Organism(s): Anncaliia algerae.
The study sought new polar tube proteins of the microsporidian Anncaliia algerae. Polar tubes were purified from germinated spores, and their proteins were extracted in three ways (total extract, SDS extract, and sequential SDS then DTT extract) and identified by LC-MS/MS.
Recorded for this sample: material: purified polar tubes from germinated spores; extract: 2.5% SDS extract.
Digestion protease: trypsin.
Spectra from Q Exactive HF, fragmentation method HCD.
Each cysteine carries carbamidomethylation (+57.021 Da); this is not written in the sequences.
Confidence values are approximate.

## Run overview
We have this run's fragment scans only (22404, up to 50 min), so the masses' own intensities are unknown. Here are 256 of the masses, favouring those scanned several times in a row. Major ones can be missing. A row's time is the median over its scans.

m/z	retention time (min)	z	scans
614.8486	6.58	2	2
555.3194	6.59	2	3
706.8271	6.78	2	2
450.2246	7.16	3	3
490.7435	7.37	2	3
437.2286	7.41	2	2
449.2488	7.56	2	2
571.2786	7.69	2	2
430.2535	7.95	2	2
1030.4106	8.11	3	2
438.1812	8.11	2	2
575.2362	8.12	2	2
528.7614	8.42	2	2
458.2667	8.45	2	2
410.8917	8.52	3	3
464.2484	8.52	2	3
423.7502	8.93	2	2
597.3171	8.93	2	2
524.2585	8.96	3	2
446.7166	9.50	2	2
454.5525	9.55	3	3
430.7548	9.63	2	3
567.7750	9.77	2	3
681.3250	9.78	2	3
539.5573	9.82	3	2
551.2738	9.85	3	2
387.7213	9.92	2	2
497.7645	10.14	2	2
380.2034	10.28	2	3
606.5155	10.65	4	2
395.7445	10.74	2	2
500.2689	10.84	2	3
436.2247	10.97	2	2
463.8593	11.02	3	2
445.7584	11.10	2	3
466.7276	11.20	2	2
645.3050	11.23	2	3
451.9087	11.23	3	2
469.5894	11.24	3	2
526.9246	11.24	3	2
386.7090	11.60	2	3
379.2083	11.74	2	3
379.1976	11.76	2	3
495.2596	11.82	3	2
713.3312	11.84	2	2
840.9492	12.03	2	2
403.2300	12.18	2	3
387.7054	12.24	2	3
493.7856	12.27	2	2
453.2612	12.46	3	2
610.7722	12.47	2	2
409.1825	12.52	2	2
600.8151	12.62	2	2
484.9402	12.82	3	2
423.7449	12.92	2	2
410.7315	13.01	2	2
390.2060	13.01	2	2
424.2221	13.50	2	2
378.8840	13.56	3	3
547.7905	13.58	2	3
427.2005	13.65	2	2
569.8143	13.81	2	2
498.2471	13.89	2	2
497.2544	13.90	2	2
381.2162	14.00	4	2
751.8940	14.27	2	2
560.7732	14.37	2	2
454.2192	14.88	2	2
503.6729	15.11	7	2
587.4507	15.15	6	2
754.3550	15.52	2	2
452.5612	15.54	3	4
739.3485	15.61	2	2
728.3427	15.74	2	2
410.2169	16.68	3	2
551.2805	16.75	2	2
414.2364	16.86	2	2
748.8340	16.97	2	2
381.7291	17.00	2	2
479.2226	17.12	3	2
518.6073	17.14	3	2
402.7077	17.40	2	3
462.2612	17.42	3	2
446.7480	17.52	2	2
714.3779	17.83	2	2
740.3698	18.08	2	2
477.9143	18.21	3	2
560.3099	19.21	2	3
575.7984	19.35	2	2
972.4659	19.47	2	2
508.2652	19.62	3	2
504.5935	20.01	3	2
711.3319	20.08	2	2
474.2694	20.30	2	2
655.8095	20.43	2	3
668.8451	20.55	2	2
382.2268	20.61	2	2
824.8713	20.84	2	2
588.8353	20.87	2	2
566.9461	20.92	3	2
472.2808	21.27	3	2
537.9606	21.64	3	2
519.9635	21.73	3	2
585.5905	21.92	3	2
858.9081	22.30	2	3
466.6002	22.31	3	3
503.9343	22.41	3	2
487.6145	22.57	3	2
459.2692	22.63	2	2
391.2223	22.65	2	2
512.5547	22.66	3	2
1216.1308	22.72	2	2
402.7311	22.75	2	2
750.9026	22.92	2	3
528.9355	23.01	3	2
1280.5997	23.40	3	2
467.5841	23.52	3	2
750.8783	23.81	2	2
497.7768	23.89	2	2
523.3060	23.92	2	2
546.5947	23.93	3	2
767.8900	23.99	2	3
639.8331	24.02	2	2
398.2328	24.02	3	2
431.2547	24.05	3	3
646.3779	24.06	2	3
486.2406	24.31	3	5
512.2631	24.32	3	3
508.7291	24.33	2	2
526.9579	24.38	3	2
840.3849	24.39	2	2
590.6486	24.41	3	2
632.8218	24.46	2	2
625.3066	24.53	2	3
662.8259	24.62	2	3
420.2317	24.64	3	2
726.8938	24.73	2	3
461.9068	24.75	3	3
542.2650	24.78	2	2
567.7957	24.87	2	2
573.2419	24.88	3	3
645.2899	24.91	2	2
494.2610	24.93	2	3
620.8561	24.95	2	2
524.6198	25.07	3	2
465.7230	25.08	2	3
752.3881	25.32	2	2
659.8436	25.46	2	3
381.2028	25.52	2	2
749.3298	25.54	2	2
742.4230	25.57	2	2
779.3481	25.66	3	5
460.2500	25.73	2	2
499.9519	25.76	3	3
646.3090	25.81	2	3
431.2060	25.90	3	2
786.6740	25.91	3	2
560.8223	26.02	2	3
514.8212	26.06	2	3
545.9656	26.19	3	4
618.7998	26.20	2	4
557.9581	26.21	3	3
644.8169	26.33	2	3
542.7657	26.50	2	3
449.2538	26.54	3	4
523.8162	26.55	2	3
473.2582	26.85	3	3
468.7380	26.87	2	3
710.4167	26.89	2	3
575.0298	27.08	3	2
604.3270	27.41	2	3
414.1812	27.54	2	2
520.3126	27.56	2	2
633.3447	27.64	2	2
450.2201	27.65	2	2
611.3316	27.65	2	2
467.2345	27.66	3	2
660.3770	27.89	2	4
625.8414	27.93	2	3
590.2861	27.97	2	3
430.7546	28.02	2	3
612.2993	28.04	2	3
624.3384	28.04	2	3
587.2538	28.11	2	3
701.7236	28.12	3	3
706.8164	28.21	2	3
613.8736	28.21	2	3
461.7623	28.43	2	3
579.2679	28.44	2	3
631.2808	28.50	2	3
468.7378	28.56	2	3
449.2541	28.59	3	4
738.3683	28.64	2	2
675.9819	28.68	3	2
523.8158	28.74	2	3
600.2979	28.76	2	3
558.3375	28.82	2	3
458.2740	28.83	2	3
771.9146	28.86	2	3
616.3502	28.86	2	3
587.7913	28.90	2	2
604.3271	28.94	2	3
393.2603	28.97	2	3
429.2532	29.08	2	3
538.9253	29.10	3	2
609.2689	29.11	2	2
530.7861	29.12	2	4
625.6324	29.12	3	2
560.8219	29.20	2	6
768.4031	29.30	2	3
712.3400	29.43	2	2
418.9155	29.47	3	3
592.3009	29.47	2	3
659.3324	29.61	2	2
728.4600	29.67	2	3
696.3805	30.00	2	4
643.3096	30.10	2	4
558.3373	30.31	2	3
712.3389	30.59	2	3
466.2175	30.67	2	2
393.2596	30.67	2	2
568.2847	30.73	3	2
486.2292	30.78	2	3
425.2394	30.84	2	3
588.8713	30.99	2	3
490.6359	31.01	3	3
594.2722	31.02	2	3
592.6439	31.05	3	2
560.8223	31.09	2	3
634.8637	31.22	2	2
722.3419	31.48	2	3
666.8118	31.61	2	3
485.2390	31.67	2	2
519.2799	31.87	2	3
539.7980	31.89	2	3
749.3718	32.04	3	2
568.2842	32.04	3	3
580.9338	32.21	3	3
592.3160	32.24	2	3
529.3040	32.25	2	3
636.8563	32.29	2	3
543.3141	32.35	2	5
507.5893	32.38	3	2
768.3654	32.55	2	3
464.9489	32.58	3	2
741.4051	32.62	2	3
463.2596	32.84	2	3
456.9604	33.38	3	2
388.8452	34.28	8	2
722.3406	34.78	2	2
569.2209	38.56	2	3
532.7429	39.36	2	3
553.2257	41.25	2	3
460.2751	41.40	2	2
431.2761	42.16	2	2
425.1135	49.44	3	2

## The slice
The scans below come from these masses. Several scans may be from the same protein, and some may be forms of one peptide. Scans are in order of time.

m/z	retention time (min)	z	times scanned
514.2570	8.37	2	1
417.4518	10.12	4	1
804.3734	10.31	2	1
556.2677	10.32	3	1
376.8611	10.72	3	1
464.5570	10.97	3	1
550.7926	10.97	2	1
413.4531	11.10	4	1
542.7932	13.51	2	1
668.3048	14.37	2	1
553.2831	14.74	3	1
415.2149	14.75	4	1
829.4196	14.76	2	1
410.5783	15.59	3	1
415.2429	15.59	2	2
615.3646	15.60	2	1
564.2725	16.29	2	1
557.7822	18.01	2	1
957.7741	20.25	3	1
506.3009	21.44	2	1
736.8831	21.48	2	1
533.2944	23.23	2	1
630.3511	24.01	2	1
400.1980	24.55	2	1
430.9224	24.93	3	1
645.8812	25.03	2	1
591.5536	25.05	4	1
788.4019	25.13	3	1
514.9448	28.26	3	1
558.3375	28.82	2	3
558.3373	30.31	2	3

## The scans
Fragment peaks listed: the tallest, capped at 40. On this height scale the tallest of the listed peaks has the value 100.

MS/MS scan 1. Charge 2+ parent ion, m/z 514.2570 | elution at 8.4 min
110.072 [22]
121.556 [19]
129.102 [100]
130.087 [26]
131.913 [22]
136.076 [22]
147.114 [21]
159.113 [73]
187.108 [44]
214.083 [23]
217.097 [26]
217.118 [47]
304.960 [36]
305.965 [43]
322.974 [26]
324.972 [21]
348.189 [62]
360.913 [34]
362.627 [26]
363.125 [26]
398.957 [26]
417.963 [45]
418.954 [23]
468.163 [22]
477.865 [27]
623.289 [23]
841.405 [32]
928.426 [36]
Proposed peptide: VSSGSYVSNK (0.85); else something else (0.15)
Peak annotations: {"147.114": "y1", "348.189": "y3", "841.405": "y8", "928.426": "y9", "187.108": "b2", "129.102": "y1-H2O", "130.087": "y1-NH3", "159.113": "a2", "136.076": "immonium Y"}

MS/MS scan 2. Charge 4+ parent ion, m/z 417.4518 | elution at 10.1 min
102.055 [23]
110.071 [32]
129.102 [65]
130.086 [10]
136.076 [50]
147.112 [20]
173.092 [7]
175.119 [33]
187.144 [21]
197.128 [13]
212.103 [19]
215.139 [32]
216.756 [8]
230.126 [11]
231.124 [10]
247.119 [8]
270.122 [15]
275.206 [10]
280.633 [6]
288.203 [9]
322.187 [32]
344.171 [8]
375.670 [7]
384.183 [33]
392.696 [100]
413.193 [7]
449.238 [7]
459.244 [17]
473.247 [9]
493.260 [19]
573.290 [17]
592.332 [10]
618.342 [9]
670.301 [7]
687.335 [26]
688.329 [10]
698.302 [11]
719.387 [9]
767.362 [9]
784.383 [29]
Proposed peptide: M(ox)KHNNELPNNHFR (0.99)
Peak annotations: {"175.119": "y1", "322.187": "y2", "459.244": "y3", "230.126": "y3++", "573.290": "y4", "687.335": "y5", "344.171": "y5++", "784.383": "y6", "392.696": "y6++", "449.238": "y7++", "413.193": "b3", "670.301": "y5-NH3", "767.362": "y6-NH3", "384.183": "y6-NH3++", "212.103": "int. PN", "102.055": "immonium E", "110.071": "immonium H"}

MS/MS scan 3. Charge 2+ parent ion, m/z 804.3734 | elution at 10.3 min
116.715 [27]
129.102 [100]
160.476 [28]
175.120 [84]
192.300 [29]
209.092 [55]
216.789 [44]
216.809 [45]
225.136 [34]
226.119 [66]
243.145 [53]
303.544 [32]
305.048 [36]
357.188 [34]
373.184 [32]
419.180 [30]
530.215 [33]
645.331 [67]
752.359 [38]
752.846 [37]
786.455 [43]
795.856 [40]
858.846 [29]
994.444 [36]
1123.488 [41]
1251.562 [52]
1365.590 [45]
Proposed peptide: NKNQESFDQNVER (0.98)
Peak annotations: {"175.120": "y1", "645.331": "y5", "994.444": "y8", "1123.488": "y9", "1251.562": "y10", "1365.590": "y11", "243.145": "b2", "357.188": "b3", "225.136": "b2-H2O", "226.119": "b2-NH3", "795.856": "prec-NH3++"}

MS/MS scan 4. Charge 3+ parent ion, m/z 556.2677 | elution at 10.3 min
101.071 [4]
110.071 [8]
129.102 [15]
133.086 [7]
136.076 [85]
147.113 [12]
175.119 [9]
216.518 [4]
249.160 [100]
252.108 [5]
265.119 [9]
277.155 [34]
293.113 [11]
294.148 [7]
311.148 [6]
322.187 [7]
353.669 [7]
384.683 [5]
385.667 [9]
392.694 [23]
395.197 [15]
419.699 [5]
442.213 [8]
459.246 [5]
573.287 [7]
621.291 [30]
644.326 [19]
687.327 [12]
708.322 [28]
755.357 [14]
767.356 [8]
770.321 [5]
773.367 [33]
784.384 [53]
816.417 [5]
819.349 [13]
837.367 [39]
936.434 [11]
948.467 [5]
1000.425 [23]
The same neutral mass as scan 2, at another charge and at about the same time. The peaks in common include that scan's y1, y2, y3, y4, y5, y6 and y6++.
Proposed peptide: M(ox)KHNNELPNNHFR (0.98)
Peak annotations: {"175.119": "y1", "322.187": "y2", "459.246": "y3", "573.287": "y4", "687.327": "y5", "784.384": "y6", "392.694": "y6++", "770.321": "b6", "385.667": "b6++", "442.213": "b7++", "767.356": "y6-NH3", "110.071": "immonium H"}

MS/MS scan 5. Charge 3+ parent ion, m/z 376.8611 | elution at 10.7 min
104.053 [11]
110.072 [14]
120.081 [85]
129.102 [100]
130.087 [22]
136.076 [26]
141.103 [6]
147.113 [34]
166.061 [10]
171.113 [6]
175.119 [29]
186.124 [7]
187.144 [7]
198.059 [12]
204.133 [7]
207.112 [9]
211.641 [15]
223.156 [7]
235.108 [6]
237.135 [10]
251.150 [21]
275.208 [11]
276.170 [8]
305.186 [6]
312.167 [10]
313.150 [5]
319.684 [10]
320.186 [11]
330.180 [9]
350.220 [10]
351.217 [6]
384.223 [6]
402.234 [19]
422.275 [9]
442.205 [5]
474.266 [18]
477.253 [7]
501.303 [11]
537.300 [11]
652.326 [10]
Proposed peptide: KGGSFDDFKK (0.99)
Peak annotations: {"147.113": "y1", "275.208": "y2", "422.275": "y3", "211.641": "y3++", "537.300": "y4", "652.326": "y5", "186.124": "b2", "330.180": "b4", "477.253": "b5", "129.102": "y1-H2O", "130.087": "y1-NH3", "312.167": "b4-H2O", "313.150": "b4-NH3", "120.081": "immonium F"}

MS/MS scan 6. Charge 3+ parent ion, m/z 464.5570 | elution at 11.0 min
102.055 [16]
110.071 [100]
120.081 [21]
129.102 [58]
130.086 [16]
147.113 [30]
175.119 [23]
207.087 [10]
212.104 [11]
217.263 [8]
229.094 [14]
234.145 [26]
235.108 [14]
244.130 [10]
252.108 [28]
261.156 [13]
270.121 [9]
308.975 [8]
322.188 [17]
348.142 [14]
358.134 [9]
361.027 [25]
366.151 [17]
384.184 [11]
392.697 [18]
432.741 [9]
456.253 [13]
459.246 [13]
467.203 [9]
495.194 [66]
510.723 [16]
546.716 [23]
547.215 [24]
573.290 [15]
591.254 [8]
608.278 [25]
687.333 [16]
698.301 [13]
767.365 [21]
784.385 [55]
Relative to scan 2, this peptide measures about 275.13 Da lighter. Recurring here: that scan's y1, y2, y3, y4, y5, y6 and y6++.
Proposed peptide: HNNELPNNHFR (0.99)
Peak annotations: {"175.119": "y1", "322.188": "y2", "459.246": "y3", "573.290": "y4", "687.333": "y5", "784.385": "y6", "392.697": "y6++", "252.108": "b2", "366.151": "b3", "495.194": "b4", "608.278": "b5", "767.365": "y6-NH3", "384.184": "y6-NH3++", "348.142": "b3-H2O", "591.254": "b5-NH3", "467.203": "a4", "212.104": "int. PN", "229.094": "int. NN", "358.134": "int. NNE", "102.055": "immonium E", "110.071": "immonium H", "120.081": "immonium F"}

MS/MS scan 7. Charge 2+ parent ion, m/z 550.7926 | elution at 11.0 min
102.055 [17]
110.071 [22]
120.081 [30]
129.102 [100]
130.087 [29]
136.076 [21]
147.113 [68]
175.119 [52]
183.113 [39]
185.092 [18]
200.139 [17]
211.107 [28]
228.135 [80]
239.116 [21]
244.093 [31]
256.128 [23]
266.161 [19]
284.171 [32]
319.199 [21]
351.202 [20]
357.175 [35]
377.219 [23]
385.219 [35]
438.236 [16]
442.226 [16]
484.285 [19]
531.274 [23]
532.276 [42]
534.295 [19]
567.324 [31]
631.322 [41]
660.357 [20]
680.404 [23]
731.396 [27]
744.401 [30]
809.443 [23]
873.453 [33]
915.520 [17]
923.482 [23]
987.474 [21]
Proposed peptide: LNEIM(ox)VTHK (0.99)
Peak annotations: {"147.113": "y1", "284.171": "y2", "385.219": "y3", "484.285": "y4", "631.322": "y5", "744.401": "y6", "873.453": "y7", "987.474": "y8", "228.135": "b2", "357.175": "b3", "129.102": "y1-H2O", "130.087": "y1-NH3", "266.161": "y2-H2O", "567.324": "y5-CH4SO", "680.404": "y6-CH4SO", "211.107": "b2-NH3", "200.139": "a2", "244.093": "int. NE", "102.055": "immonium E", "110.071": "immonium H"}

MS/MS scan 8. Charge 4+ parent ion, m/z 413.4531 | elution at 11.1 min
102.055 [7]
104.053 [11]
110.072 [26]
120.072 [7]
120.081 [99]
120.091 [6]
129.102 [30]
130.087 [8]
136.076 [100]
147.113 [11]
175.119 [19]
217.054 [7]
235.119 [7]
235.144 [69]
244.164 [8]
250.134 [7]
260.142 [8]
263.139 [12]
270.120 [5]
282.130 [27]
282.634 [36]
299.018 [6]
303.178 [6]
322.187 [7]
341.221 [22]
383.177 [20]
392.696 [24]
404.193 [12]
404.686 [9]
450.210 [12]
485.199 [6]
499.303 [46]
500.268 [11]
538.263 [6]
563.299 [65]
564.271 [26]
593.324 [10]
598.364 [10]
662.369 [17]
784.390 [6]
Compared with scan 2, this peptide measures about 15.99 Da lighter. Recurring here: scan 2's y1, y2, y6 and y6++.
Proposed peptide: MKHNNELPNNHFR (0.90)
Peak annotations: {"175.119": "y1", "322.187": "y2", "784.390": "y6", "392.696": "y6++", "260.142": "b2", "102.055": "immonium E", "104.053": "immonium M", "110.072": "immonium H", "120.081": "immonium F"}

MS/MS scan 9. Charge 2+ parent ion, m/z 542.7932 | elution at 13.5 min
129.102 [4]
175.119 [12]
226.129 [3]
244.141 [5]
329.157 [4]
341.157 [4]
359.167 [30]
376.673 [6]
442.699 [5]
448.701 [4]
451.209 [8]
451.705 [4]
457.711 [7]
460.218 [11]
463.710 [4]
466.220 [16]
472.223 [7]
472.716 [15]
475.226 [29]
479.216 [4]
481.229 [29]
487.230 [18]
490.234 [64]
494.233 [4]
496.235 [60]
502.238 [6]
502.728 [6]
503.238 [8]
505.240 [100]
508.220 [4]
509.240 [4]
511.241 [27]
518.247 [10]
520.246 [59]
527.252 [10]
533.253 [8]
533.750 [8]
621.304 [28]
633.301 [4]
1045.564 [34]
Proposed peptide: LNEIMVTHK (0.60); else RSRSHTPSR via the M+1 peak (0.05); else something else (0.35)
Peak annotations for the first candidate: {"129.102": "y1-H2O"}

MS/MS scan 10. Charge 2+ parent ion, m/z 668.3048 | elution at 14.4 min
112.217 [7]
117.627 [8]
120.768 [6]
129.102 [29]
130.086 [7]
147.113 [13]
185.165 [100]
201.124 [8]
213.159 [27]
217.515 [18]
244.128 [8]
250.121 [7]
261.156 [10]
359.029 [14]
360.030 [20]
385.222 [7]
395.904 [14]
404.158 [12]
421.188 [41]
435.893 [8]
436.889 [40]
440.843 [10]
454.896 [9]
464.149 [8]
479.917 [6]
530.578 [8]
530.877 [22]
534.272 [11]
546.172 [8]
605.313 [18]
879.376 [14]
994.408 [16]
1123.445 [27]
Proposed peptide: LVEDNCALCNK (0.99)
Peak annotations: {"147.113": "y1", "261.156": "y2", "421.188": "y3", "534.272": "y4", "605.313": "y5", "879.376": "y7", "994.408": "y8", "1123.445": "y9", "213.159": "b2", "129.102": "y1-H2O", "130.086": "y1-NH3", "244.128": "y2-NH3", "404.158": "y3-NH3", "185.165": "a2"}

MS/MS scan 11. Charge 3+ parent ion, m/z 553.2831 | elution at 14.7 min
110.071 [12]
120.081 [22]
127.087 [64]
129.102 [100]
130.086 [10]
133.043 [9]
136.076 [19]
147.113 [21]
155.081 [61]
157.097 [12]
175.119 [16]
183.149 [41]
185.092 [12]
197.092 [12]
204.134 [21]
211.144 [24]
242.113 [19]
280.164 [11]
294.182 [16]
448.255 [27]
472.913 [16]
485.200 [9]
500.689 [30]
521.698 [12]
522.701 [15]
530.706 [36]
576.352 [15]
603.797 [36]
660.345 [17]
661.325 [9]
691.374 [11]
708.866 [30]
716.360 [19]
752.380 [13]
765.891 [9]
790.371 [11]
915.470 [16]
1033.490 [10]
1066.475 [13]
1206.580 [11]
Proposed peptide: GPSPIYQSHDKPFGK (0.99)
Peak annotations: {"147.113": "y1", "204.134": "y2", "448.255": "y4", "576.352": "y5", "691.374": "y6", "915.470": "y8", "1206.580": "y10", "603.797": "y10++", "660.345": "y11++", "708.866": "y12++", "472.913": "y12+++", "752.380": "y13++", "155.081": "b2", "242.113": "b3", "129.102": "y1-H2O", "130.086": "y1-NH3", "280.164": "y5-NH3++", "127.087": "a2", "157.097": "int. PS-CO", "183.149": "int. PI-CO", "185.092": "int. PS", "211.144": "int. PI", "110.071": "immonium H", "120.081": "immonium F", "136.076": "immonium Y"}

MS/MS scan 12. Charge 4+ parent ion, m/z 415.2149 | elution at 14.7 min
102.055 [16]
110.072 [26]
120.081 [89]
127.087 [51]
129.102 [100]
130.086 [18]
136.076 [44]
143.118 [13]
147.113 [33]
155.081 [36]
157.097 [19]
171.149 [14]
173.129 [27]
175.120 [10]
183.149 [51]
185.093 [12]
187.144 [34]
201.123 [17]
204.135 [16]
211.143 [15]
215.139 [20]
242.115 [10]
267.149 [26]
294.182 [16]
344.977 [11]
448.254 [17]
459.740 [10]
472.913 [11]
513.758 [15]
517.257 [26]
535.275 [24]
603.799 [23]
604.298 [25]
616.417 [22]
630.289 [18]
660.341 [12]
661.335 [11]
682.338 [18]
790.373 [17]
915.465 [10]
The same neutral mass as scan 11, in a different charge state and at about the same time. Recurring here: that scan's b3, y1, y2, y4, y8, y10++, y11++ and y12+++.
Proposed peptide: GPSPIYQSHDKPFGK (0.99)
Peak annotations: {"147.113": "y1", "204.135": "y2", "448.254": "y4", "915.465": "y8", "603.799": "y10++", "660.341": "y11++", "472.913": "y12+++", "155.081": "b2", "242.115": "b3", "129.102": "y1-H2O", "130.086": "y1-NH3", "513.758": "y9-NH3++", "127.087": "a2", "157.097": "int. PS-CO", "183.149": "int. PI-CO", "185.093": "int. PS", "211.143": "int. PI", "110.072": "immonium H", "120.081": "immonium F", "136.076": "immonium Y", "604.298": "y10++ iso1"}

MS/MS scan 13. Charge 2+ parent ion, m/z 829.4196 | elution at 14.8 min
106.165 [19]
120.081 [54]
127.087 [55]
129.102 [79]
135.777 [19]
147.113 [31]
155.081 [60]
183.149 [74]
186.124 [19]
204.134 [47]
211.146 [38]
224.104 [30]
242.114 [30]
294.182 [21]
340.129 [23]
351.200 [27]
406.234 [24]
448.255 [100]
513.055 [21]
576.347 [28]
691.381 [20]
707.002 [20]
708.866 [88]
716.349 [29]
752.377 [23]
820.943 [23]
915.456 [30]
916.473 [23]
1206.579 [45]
The same neutral mass as scan 11, at another charge and at about the same time. Recurring here: scan 11's y2, y4, y5, y6, y8, y10, y12++ and y13++.
Proposed peptide: GPSPIYQSHDKPFGK (0.99)
Peak annotations: {"147.113": "y1", "204.134": "y2", "351.200": "y3", "448.255": "y4", "576.347": "y5", "691.381": "y6", "915.456": "y8", "1206.579": "y10", "708.866": "y12++", "752.377": "y13++", "155.081": "b2", "242.114": "b3", "129.102": "y1-H2O", "186.124": "y2-H2O", "224.104": "b3-H2O", "127.087": "a2", "183.149": "int. PI-CO", "211.146": "int. PI", "120.081": "immonium F"}

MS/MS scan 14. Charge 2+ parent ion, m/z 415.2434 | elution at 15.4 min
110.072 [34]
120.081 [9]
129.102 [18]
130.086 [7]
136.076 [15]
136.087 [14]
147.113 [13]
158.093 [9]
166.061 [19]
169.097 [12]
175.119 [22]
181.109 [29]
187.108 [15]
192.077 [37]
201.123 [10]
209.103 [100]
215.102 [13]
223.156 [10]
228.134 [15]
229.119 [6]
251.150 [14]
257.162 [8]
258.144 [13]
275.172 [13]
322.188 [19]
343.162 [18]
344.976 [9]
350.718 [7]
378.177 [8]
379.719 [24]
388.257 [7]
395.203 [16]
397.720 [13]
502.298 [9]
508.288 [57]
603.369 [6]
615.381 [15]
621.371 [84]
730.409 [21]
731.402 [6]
Proposed peptide: VDINIQK (0.95)
Peak annotations: {"147.113": "y1", "275.172": "y2", "388.257": "y3", "502.298": "y4", "615.381": "y5", "730.409": "y6", "215.102": "b2", "129.102": "y1-H2O", "130.086": "y1-NH3", "257.162": "y2-H2O", "258.144": "y2-NH3", "187.108": "a2"}

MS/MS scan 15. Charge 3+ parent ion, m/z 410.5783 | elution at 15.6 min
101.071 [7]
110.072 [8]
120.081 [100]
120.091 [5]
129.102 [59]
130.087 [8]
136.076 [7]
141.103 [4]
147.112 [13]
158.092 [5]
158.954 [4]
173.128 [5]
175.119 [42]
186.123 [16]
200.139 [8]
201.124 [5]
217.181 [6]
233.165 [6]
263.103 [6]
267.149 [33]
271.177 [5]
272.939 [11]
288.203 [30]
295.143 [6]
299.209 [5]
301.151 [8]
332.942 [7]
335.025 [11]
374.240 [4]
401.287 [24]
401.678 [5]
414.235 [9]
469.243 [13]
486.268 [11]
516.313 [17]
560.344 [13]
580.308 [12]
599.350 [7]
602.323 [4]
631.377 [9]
Proposed peptide: KGVSNIASVNIK (0.99)
Peak annotations: {"147.112": "y1", "374.240": "y3", "560.344": "y5", "631.377": "y6", "186.123": "b2", "486.268": "b5", "599.350": "b6", "129.102": "y1-H2O", "130.087": "y1-NH3", "469.243": "b5-NH3"}

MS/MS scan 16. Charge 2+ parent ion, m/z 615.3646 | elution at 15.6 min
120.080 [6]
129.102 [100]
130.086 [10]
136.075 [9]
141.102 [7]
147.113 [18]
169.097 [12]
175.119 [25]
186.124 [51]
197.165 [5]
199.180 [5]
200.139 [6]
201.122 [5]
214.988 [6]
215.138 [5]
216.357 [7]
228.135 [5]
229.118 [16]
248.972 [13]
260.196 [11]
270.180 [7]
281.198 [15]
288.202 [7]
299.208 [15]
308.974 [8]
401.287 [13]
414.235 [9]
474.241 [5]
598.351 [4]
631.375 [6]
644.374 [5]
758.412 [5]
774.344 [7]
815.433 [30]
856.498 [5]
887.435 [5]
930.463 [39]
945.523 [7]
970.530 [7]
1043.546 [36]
Same neutral mass as scan 15, at another charge and at about the same time. The peaks in common include that scan's b2, y1 and y6.
Proposed peptide: KGVSNIASVNIK (0.99)
Peak annotations: {"147.113": "y1", "260.196": "y2", "631.375": "y6", "945.523": "y9", "186.124": "b2", "856.498": "b9", "970.530": "b10", "129.102": "y1-H2O", "130.086": "y1-NH3", "169.097": "b2-NH3", "414.235": "int. VSNI"}

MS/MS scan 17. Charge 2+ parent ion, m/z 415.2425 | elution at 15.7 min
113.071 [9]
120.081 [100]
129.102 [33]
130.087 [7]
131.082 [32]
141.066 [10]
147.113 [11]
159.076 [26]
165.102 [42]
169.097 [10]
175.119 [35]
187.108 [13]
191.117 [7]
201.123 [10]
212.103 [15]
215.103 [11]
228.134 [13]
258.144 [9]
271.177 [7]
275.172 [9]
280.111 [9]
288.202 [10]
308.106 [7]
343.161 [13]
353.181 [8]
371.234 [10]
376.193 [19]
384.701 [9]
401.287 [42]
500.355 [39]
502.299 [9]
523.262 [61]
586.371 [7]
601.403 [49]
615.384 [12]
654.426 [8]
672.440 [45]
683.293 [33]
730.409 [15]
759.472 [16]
Same precursor as scan 14 and at about the same time. The peaks in common include scan 14's b2, y1, y2, y4, y5 and y6.
Proposed peptide: VDINIQK (0.85); else something else (0.15)
Peak annotations: {"147.113": "y1", "275.172": "y2", "502.299": "y4", "615.384": "y5", "730.409": "y6", "215.103": "b2", "129.102": "y1-H2O", "130.087": "y1-NH3", "258.144": "y2-NH3", "187.108": "a2"}

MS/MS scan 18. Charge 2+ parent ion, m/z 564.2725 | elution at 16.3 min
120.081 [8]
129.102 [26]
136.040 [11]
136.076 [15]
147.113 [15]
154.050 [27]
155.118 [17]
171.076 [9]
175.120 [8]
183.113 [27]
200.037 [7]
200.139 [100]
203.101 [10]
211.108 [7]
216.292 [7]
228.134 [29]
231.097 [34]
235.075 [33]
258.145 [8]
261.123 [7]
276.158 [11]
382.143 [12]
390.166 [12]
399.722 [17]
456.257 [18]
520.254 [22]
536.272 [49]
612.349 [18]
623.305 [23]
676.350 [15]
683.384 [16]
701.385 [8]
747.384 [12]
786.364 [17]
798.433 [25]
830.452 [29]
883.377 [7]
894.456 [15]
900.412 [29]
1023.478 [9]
Proposed peptide: NLNYSPYEK (0.99)
Peak annotations: {"147.113": "y1", "276.158": "y2", "536.272": "y4", "623.305": "y5", "786.364": "y6", "900.412": "y7", "228.134": "b2", "129.102": "y1-H2O", "258.145": "y2-H2O", "883.377": "y7-NH3", "211.108": "b2-NH3", "200.139": "a2", "261.123": "int. PY", "390.166": "int. PYE", "136.076": "immonium Y"}

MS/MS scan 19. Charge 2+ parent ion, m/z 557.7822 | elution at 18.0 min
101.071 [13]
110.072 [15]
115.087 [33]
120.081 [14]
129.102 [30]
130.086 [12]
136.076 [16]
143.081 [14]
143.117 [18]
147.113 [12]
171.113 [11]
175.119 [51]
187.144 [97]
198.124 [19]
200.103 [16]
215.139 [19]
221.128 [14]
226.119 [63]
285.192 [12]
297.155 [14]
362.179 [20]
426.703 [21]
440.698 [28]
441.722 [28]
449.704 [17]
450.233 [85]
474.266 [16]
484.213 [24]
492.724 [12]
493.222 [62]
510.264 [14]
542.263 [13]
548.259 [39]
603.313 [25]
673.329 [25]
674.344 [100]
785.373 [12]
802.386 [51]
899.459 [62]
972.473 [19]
Proposed peptide: AAGLEYTYAR (0.99)
Peak annotations: {"175.119": "y1", "510.264": "y4", "673.329": "y5", "972.473": "y8", "143.081": "b2", "200.103": "b3", "115.087": "a2", "136.076": "immonium Y"}

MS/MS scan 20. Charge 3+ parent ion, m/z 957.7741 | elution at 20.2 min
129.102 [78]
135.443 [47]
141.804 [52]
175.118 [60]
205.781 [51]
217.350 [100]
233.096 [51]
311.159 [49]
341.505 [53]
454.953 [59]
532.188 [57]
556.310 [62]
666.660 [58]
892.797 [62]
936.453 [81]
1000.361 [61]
Proposed peptide: no confident match

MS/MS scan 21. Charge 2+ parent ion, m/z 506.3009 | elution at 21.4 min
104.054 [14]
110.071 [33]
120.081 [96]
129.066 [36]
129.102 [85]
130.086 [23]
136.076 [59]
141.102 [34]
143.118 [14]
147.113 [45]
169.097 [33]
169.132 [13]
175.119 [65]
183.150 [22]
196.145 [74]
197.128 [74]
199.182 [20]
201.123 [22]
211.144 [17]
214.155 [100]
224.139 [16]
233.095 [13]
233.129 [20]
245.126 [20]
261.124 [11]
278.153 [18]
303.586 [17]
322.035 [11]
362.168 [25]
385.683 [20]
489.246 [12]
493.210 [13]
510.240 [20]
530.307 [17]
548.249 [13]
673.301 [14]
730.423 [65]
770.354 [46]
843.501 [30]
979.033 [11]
Proposed peptide: APLSLINQR (0.95)
Peak annotations: {"175.119": "y1", "530.307": "y4", "730.423": "y6", "843.501": "y7", "169.097": "b2", "141.102": "a2"}

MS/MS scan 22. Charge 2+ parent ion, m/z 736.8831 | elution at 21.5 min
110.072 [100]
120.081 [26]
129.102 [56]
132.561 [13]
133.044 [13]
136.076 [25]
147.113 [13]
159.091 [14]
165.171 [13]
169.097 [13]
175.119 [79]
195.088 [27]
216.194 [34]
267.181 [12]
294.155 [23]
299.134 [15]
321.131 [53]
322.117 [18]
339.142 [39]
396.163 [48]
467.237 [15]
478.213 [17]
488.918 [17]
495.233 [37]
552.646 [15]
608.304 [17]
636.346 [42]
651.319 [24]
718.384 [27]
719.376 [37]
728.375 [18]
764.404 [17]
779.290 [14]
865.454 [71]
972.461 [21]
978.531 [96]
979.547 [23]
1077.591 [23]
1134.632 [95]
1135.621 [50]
Proposed peptide: SNHGVITLTNFNR (0.99)
Peak annotations: {"175.119": "y1", "651.319": "y5", "764.404": "y6", "865.454": "y7", "978.531": "y8", "1077.591": "y9", "1134.632": "y10", "636.346": "y11++", "339.142": "b3", "396.163": "b4", "495.233": "b5", "608.304": "b6", "321.131": "b3-H2O", "322.117": "b3-NH3", "478.213": "b5-NH3", "467.237": "a5", "728.375": "prec-NH3++", "195.088": "int. HG", "294.155": "int. HGV", "110.072": "immonium H", "120.081": "immonium F"}

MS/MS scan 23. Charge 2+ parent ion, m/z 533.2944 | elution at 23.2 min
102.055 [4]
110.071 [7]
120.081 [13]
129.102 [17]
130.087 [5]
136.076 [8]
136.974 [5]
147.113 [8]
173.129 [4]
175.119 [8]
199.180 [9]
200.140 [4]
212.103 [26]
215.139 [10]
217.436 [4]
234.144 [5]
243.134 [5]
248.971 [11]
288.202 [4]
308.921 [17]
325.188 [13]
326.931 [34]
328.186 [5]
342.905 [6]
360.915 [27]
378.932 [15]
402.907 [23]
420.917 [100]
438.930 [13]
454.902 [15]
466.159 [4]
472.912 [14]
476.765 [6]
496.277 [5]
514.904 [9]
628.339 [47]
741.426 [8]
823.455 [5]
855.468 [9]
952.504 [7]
Proposed peptide: IEDLVYVSK (0.90)
Peak annotations: {"147.113": "y1", "234.144": "y2", "496.277": "y4", "823.455": "y7", "952.504": "y8", "243.134": "b2", "129.102": "y1-H2O", "130.087": "y1-NH3", "215.139": "a2", "102.055": "immonium E", "136.076": "immonium Y"}

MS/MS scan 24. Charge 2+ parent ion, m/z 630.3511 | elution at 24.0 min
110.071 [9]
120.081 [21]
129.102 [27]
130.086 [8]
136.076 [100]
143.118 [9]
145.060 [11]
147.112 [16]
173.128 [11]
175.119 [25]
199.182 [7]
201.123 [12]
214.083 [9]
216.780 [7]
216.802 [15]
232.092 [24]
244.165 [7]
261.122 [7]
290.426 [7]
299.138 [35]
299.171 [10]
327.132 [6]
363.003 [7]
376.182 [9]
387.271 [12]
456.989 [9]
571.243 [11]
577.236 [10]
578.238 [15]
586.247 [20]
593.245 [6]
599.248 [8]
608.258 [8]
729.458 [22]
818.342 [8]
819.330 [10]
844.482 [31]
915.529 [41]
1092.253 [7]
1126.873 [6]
Proposed peptide: SGSLADTQIIVR (0.99)
Peak annotations: {"175.119": "y1", "387.271": "y3", "729.458": "y6", "844.482": "y7", "915.529": "y8", "145.060": "b2", "232.092": "b3", "214.083": "b3-H2O"}

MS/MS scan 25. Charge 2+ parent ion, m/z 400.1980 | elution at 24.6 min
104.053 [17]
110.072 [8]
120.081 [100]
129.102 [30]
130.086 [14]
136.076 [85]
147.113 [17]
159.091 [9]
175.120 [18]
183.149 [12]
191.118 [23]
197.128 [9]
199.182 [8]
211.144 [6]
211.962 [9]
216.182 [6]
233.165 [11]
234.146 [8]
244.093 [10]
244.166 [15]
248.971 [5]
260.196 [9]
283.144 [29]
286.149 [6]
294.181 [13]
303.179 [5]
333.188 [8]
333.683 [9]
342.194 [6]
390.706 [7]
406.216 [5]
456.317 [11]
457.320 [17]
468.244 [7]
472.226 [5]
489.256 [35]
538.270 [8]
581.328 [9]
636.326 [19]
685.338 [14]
Proposed peptide: none found

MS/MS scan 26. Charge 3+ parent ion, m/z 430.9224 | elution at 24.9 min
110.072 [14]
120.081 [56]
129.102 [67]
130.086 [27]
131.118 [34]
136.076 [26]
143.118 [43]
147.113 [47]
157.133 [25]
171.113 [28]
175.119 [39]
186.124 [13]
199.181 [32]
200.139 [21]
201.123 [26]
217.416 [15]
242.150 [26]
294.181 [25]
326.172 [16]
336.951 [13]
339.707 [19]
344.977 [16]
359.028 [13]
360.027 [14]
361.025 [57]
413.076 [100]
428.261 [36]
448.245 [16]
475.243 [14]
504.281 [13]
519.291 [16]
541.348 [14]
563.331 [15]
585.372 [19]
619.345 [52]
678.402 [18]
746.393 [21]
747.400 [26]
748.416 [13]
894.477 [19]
Proposed peptide: VAILTDHLGPVR (0.99)
Peak annotations: {"175.119": "y1", "186.124": "y3++", "428.261": "y4", "541.348": "y5", "678.402": "y6", "339.707": "y6++", "894.477": "y8", "504.281": "y9++", "171.113": "b2", "143.118": "a2", "110.072": "immonium H"}

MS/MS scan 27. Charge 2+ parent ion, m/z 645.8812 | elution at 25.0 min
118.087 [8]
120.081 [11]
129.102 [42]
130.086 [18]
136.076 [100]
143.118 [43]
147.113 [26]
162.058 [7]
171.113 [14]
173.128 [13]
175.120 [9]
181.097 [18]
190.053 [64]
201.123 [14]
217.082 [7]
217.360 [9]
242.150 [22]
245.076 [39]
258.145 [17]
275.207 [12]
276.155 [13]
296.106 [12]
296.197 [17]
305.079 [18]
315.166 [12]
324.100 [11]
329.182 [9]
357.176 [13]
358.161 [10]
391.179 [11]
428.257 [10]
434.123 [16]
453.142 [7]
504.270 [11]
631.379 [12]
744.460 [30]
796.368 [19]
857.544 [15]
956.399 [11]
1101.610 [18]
The same neutral mass as scan 26, at another charge and at about the same time. Recurring here: that scan's b2, y1 and y4.
Proposed peptide: VAILTDHLGPVR (0.60); else something else (0.40)
Peak annotations: {"175.120": "y1", "428.257": "y4", "171.113": "b2", "143.118": "a2"}

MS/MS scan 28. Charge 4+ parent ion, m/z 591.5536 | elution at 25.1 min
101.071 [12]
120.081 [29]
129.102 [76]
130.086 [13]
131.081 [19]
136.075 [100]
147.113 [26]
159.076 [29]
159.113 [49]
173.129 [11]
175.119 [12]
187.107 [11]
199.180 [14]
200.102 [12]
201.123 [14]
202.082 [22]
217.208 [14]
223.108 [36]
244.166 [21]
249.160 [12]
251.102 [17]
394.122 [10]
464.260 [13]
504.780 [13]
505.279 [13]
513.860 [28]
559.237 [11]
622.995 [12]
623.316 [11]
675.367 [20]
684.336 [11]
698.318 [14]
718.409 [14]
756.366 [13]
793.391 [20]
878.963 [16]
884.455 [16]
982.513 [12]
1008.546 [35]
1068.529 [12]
Proposed peptide: TGSYAQDDYIIKPHVTALGADK (0.60); else something else (0.40)
Peak annotations: {"147.113": "y1", "675.367": "y7", "1008.546": "y10", "504.780": "y10++", "159.076": "b2", "129.102": "y1-H2O", "130.086": "y1-NH3", "131.081": "a2", "394.122": "int. DDY", "101.071": "immonium Q", "136.075": "immonium Y", "505.279": "y10++ iso1"}

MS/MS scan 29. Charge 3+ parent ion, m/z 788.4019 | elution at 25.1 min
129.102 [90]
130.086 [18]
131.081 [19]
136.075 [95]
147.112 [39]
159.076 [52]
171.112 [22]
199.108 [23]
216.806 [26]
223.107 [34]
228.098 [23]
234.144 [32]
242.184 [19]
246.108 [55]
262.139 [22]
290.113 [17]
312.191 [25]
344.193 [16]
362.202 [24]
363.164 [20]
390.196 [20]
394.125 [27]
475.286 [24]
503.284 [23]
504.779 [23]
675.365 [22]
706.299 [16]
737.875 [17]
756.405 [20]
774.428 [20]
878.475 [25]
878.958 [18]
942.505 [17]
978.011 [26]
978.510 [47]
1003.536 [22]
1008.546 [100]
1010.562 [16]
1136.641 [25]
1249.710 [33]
Proposed peptide: TGSYAQDDYIIKPHVTALGADK (0.99)
Peak annotations: {"147.112": "y1", "262.139": "y2", "390.196": "y4", "503.284": "y5", "675.365": "y7", "774.428": "y8", "1008.546": "y10", "504.779": "y10++", "1136.641": "y11", "1249.710": "y12", "878.475": "y16++", "942.505": "y17++", "978.011": "y18++", "159.076": "b2", "246.108": "b3", "129.102": "y1-H2O", "130.086": "y1-NH3", "228.098": "b3-H2O", "131.081": "a2", "171.112": "int. LG", "242.184": "int. IK", "363.164": "int. YAQ", "394.125": "int. DDY", "136.075": "immonium Y", "978.510": "y18++ iso1"}

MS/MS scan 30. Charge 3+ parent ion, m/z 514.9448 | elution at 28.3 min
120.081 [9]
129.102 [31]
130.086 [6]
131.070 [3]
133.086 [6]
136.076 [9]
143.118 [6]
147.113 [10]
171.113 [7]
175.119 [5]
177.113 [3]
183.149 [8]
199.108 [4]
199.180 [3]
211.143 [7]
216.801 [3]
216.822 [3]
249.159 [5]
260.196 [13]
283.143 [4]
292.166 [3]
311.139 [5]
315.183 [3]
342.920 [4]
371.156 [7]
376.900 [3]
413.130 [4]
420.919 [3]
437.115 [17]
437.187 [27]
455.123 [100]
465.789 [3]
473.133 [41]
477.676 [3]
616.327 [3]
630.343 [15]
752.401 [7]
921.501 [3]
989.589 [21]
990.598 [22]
Proposed peptide: TPLYFYKPGTDLK (0.99)
Peak annotations: {"147.113": "y1", "260.196": "y2", "630.343": "y6", "921.501": "y8", "616.327": "y10++", "199.108": "b2", "129.102": "y1-H2O", "130.086": "y1-NH3", "171.113": "a2", "120.081": "immonium F", "136.076": "immonium Y"}

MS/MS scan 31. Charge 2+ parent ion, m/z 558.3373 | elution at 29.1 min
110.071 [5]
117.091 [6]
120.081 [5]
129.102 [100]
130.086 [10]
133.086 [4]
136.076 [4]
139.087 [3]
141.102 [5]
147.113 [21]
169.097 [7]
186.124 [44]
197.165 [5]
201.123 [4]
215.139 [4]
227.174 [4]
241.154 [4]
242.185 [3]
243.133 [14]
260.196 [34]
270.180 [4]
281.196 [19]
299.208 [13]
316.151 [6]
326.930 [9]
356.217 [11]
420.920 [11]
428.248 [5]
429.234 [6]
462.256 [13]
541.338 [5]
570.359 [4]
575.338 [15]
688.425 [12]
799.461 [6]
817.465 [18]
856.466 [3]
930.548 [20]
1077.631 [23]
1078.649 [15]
Proposed peptide: GKLEILSDLK (0.99)
Peak annotations: {"147.113": "y1", "260.196": "y2", "462.256": "y4", "575.338": "y5", "688.425": "y6", "817.465": "y7", "930.548": "y8", "186.124": "b2", "299.208": "b3", "428.248": "b4", "541.338": "b5", "129.102": "y1-H2O", "130.086": "y1-NH3", "242.185": "y2-H2O", "799.461": "y7-H2O", "169.097": "b2-NH3", "281.196": "b3-H2O", "201.123": "int. LS", "215.139": "int. LE-CO", "227.174": "int. IL", "243.133": "int. LE", "316.151": "int. LSD", "356.217": "int. LEI", "429.234": "int. ILSD"}

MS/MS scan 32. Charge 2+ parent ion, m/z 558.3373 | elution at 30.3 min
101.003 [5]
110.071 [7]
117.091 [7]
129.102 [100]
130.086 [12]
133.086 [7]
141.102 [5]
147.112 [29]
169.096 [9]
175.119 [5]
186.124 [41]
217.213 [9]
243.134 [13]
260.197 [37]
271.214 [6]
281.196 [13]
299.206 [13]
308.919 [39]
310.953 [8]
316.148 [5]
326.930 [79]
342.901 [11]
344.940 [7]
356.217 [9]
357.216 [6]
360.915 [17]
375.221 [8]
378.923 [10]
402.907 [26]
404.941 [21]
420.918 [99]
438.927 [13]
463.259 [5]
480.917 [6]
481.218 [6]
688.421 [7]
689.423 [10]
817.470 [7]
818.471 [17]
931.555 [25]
Same precursor as scan 31. The peaks in common include scan 31's b2, b3, y1, y2, y6 and y7.
Proposed peptide: GKLEILSDLK (0.99)
Peak annotations: {"147.112": "y1", "260.197": "y2", "375.221": "y3", "688.421": "y6", "817.470": "y7", "186.124": "b2", "299.206": "b3", "129.102": "y1-H2O", "130.086": "y1-NH3", "357.216": "y3-H2O", "169.096": "b2-NH3", "281.196": "b3-H2O", "271.214": "a3", "316.148": "int. LSD", "356.217": "int. LEI"}

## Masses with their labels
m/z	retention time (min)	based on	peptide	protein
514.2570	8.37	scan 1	VSSGSYVSNK	proteasome endopeptidase complex (A0A059F0R0)
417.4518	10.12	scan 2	M(ox)KHNNELPNNHFR	60S ribosomal protein L13 (A0A059F406)
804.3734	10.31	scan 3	NKNQESFDQNVER	60S ribosomal protein L13 (A0A059F406)
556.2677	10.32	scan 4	M(ox)KHNNELPNNHFR	60S ribosomal protein L13 (A0A059F406)
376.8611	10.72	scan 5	KGGSFDDFKK	Large ribosomal subunit protein uL10-like insertion domain-containing protein (A0A059F278)
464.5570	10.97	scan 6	HNNELPNNHFR	60S ribosomal protein L13 (A0A059F406)
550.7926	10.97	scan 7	LNEIM(ox)VTHK	Large ribosomal subunit protein uL10-like insertion domain-containing protein (A0A059F278)
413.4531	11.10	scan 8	MKHNNELPNNHFR	60S ribosomal protein L13 (A0A059F406)
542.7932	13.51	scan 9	LNEIMVTHK (uncertain)	Large ribosomal subunit protein uL10-like insertion domain-containing protein (A0A059F278), if the peptide is right
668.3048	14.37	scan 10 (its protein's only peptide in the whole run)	LVEDNCALCNK	RING-type domain-containing protein (A0A059F0S4) (rests on one peptide)
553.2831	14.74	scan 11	GPSPIYQSHDKPFGK	40S ribosomal protein S29 (A0A059F267)
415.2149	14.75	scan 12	GPSPIYQSHDKPFGK	40S ribosomal protein S29 (A0A059F267)
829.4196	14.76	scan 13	GPSPIYQSHDKPFGK	40S ribosomal protein S29 (A0A059F267)
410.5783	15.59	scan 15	KGVSNIASVNIK	Uncharacterized protein (A0A059EXW1)
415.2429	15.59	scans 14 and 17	VDINIQK	40S ribosomal protein S29 (A0A059F267)
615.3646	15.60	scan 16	KGVSNIASVNIK	Uncharacterized protein (A0A059EXW1)
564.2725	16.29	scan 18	NLNYSPYEK	Uncharacterized protein (A0A059EXP8)
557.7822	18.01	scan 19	AAGLEYTYAR	60S ribosomal protein L13 (A0A059F406)
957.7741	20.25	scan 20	no label	-
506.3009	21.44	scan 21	APLSLINQR	Tyrosine--tRNA ligase (A0A059F0Q4)
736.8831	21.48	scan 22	SNHGVITLTNFNR	Uncharacterized protein (A0A059EXW1)
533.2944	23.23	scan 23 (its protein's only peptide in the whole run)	IEDLVYVSK	Xaa-Pro aminopeptidase (A0A059EX20) (rests on one peptide)
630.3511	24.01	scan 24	SGSLADTQIIVR	proteasome endopeptidase complex (A0A059F0R0)
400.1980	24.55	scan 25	no label	-
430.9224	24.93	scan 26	VAILTDHLGPVR	Uncharacterized protein (A0A059F0Y3)
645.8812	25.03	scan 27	VAILTDHLGPVR (uncertain)	Uncharacterized protein (A0A059F0Y3), if the peptide is right
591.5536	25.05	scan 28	TGSYAQDDYIIKPHVTALGADK (uncertain)	Large ribosomal subunit protein uL10-like insertion domain-containing protein (A0A059F278), if the peptide is right
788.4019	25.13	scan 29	TGSYAQDDYIIKPHVTALGADK	Large ribosomal subunit protein uL10-like insertion domain-containing protein (A0A059F278)
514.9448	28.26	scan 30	TPLYFYKPGTDLK	Uncharacterized protein (A0A059EXW1)
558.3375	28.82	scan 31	GKLEILSDLK	Large ribosomal subunit protein uL10-like insertion domain-containing protein (A0A059F278)
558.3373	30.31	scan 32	GKLEILSDLK	Large ribosomal subunit protein uL10-like insertion domain-containing protein (A0A059F278)

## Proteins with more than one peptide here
- Scans 1 and 24: 2 peptides of proteasome endopeptidase complex (H312_01905, A0A059F0R0). These scans cover residues 32-41 and 58-69 of its 202 residues.
- Scans 2, 3, 4, 6, 8 and 19: 4 peptides of 60S ribosomal protein L13 (H312_00485, A0A059F406). These scans cover residues 1-13, 79-88 and 100-112 of its 163 residues.
- Scans 5, 7, 29, 31 and 32: 4 peptides of Large ribosomal subunit protein uL10-like insertion domain-containing protein (H312_01363, A0A059F278). These scans cover residues 92-110, 117-138 and 154-163 of its 261 residues. Scans 9 and 28 may belong here too.
- Scans 11, 12, 13, 14 and 17: 2 peptides of 40S ribosomal protein S29 (H312_01488, A0A059F267). These scans cover residues 2-23 of its 63 residues.
- Scans 15, 16, 22 and 30: 3 peptides of Uncharacterized protein (H312_03047, A0A059EXW1). These scans cover residues 35-47, 59-71 and 122-133 of its 143 residues.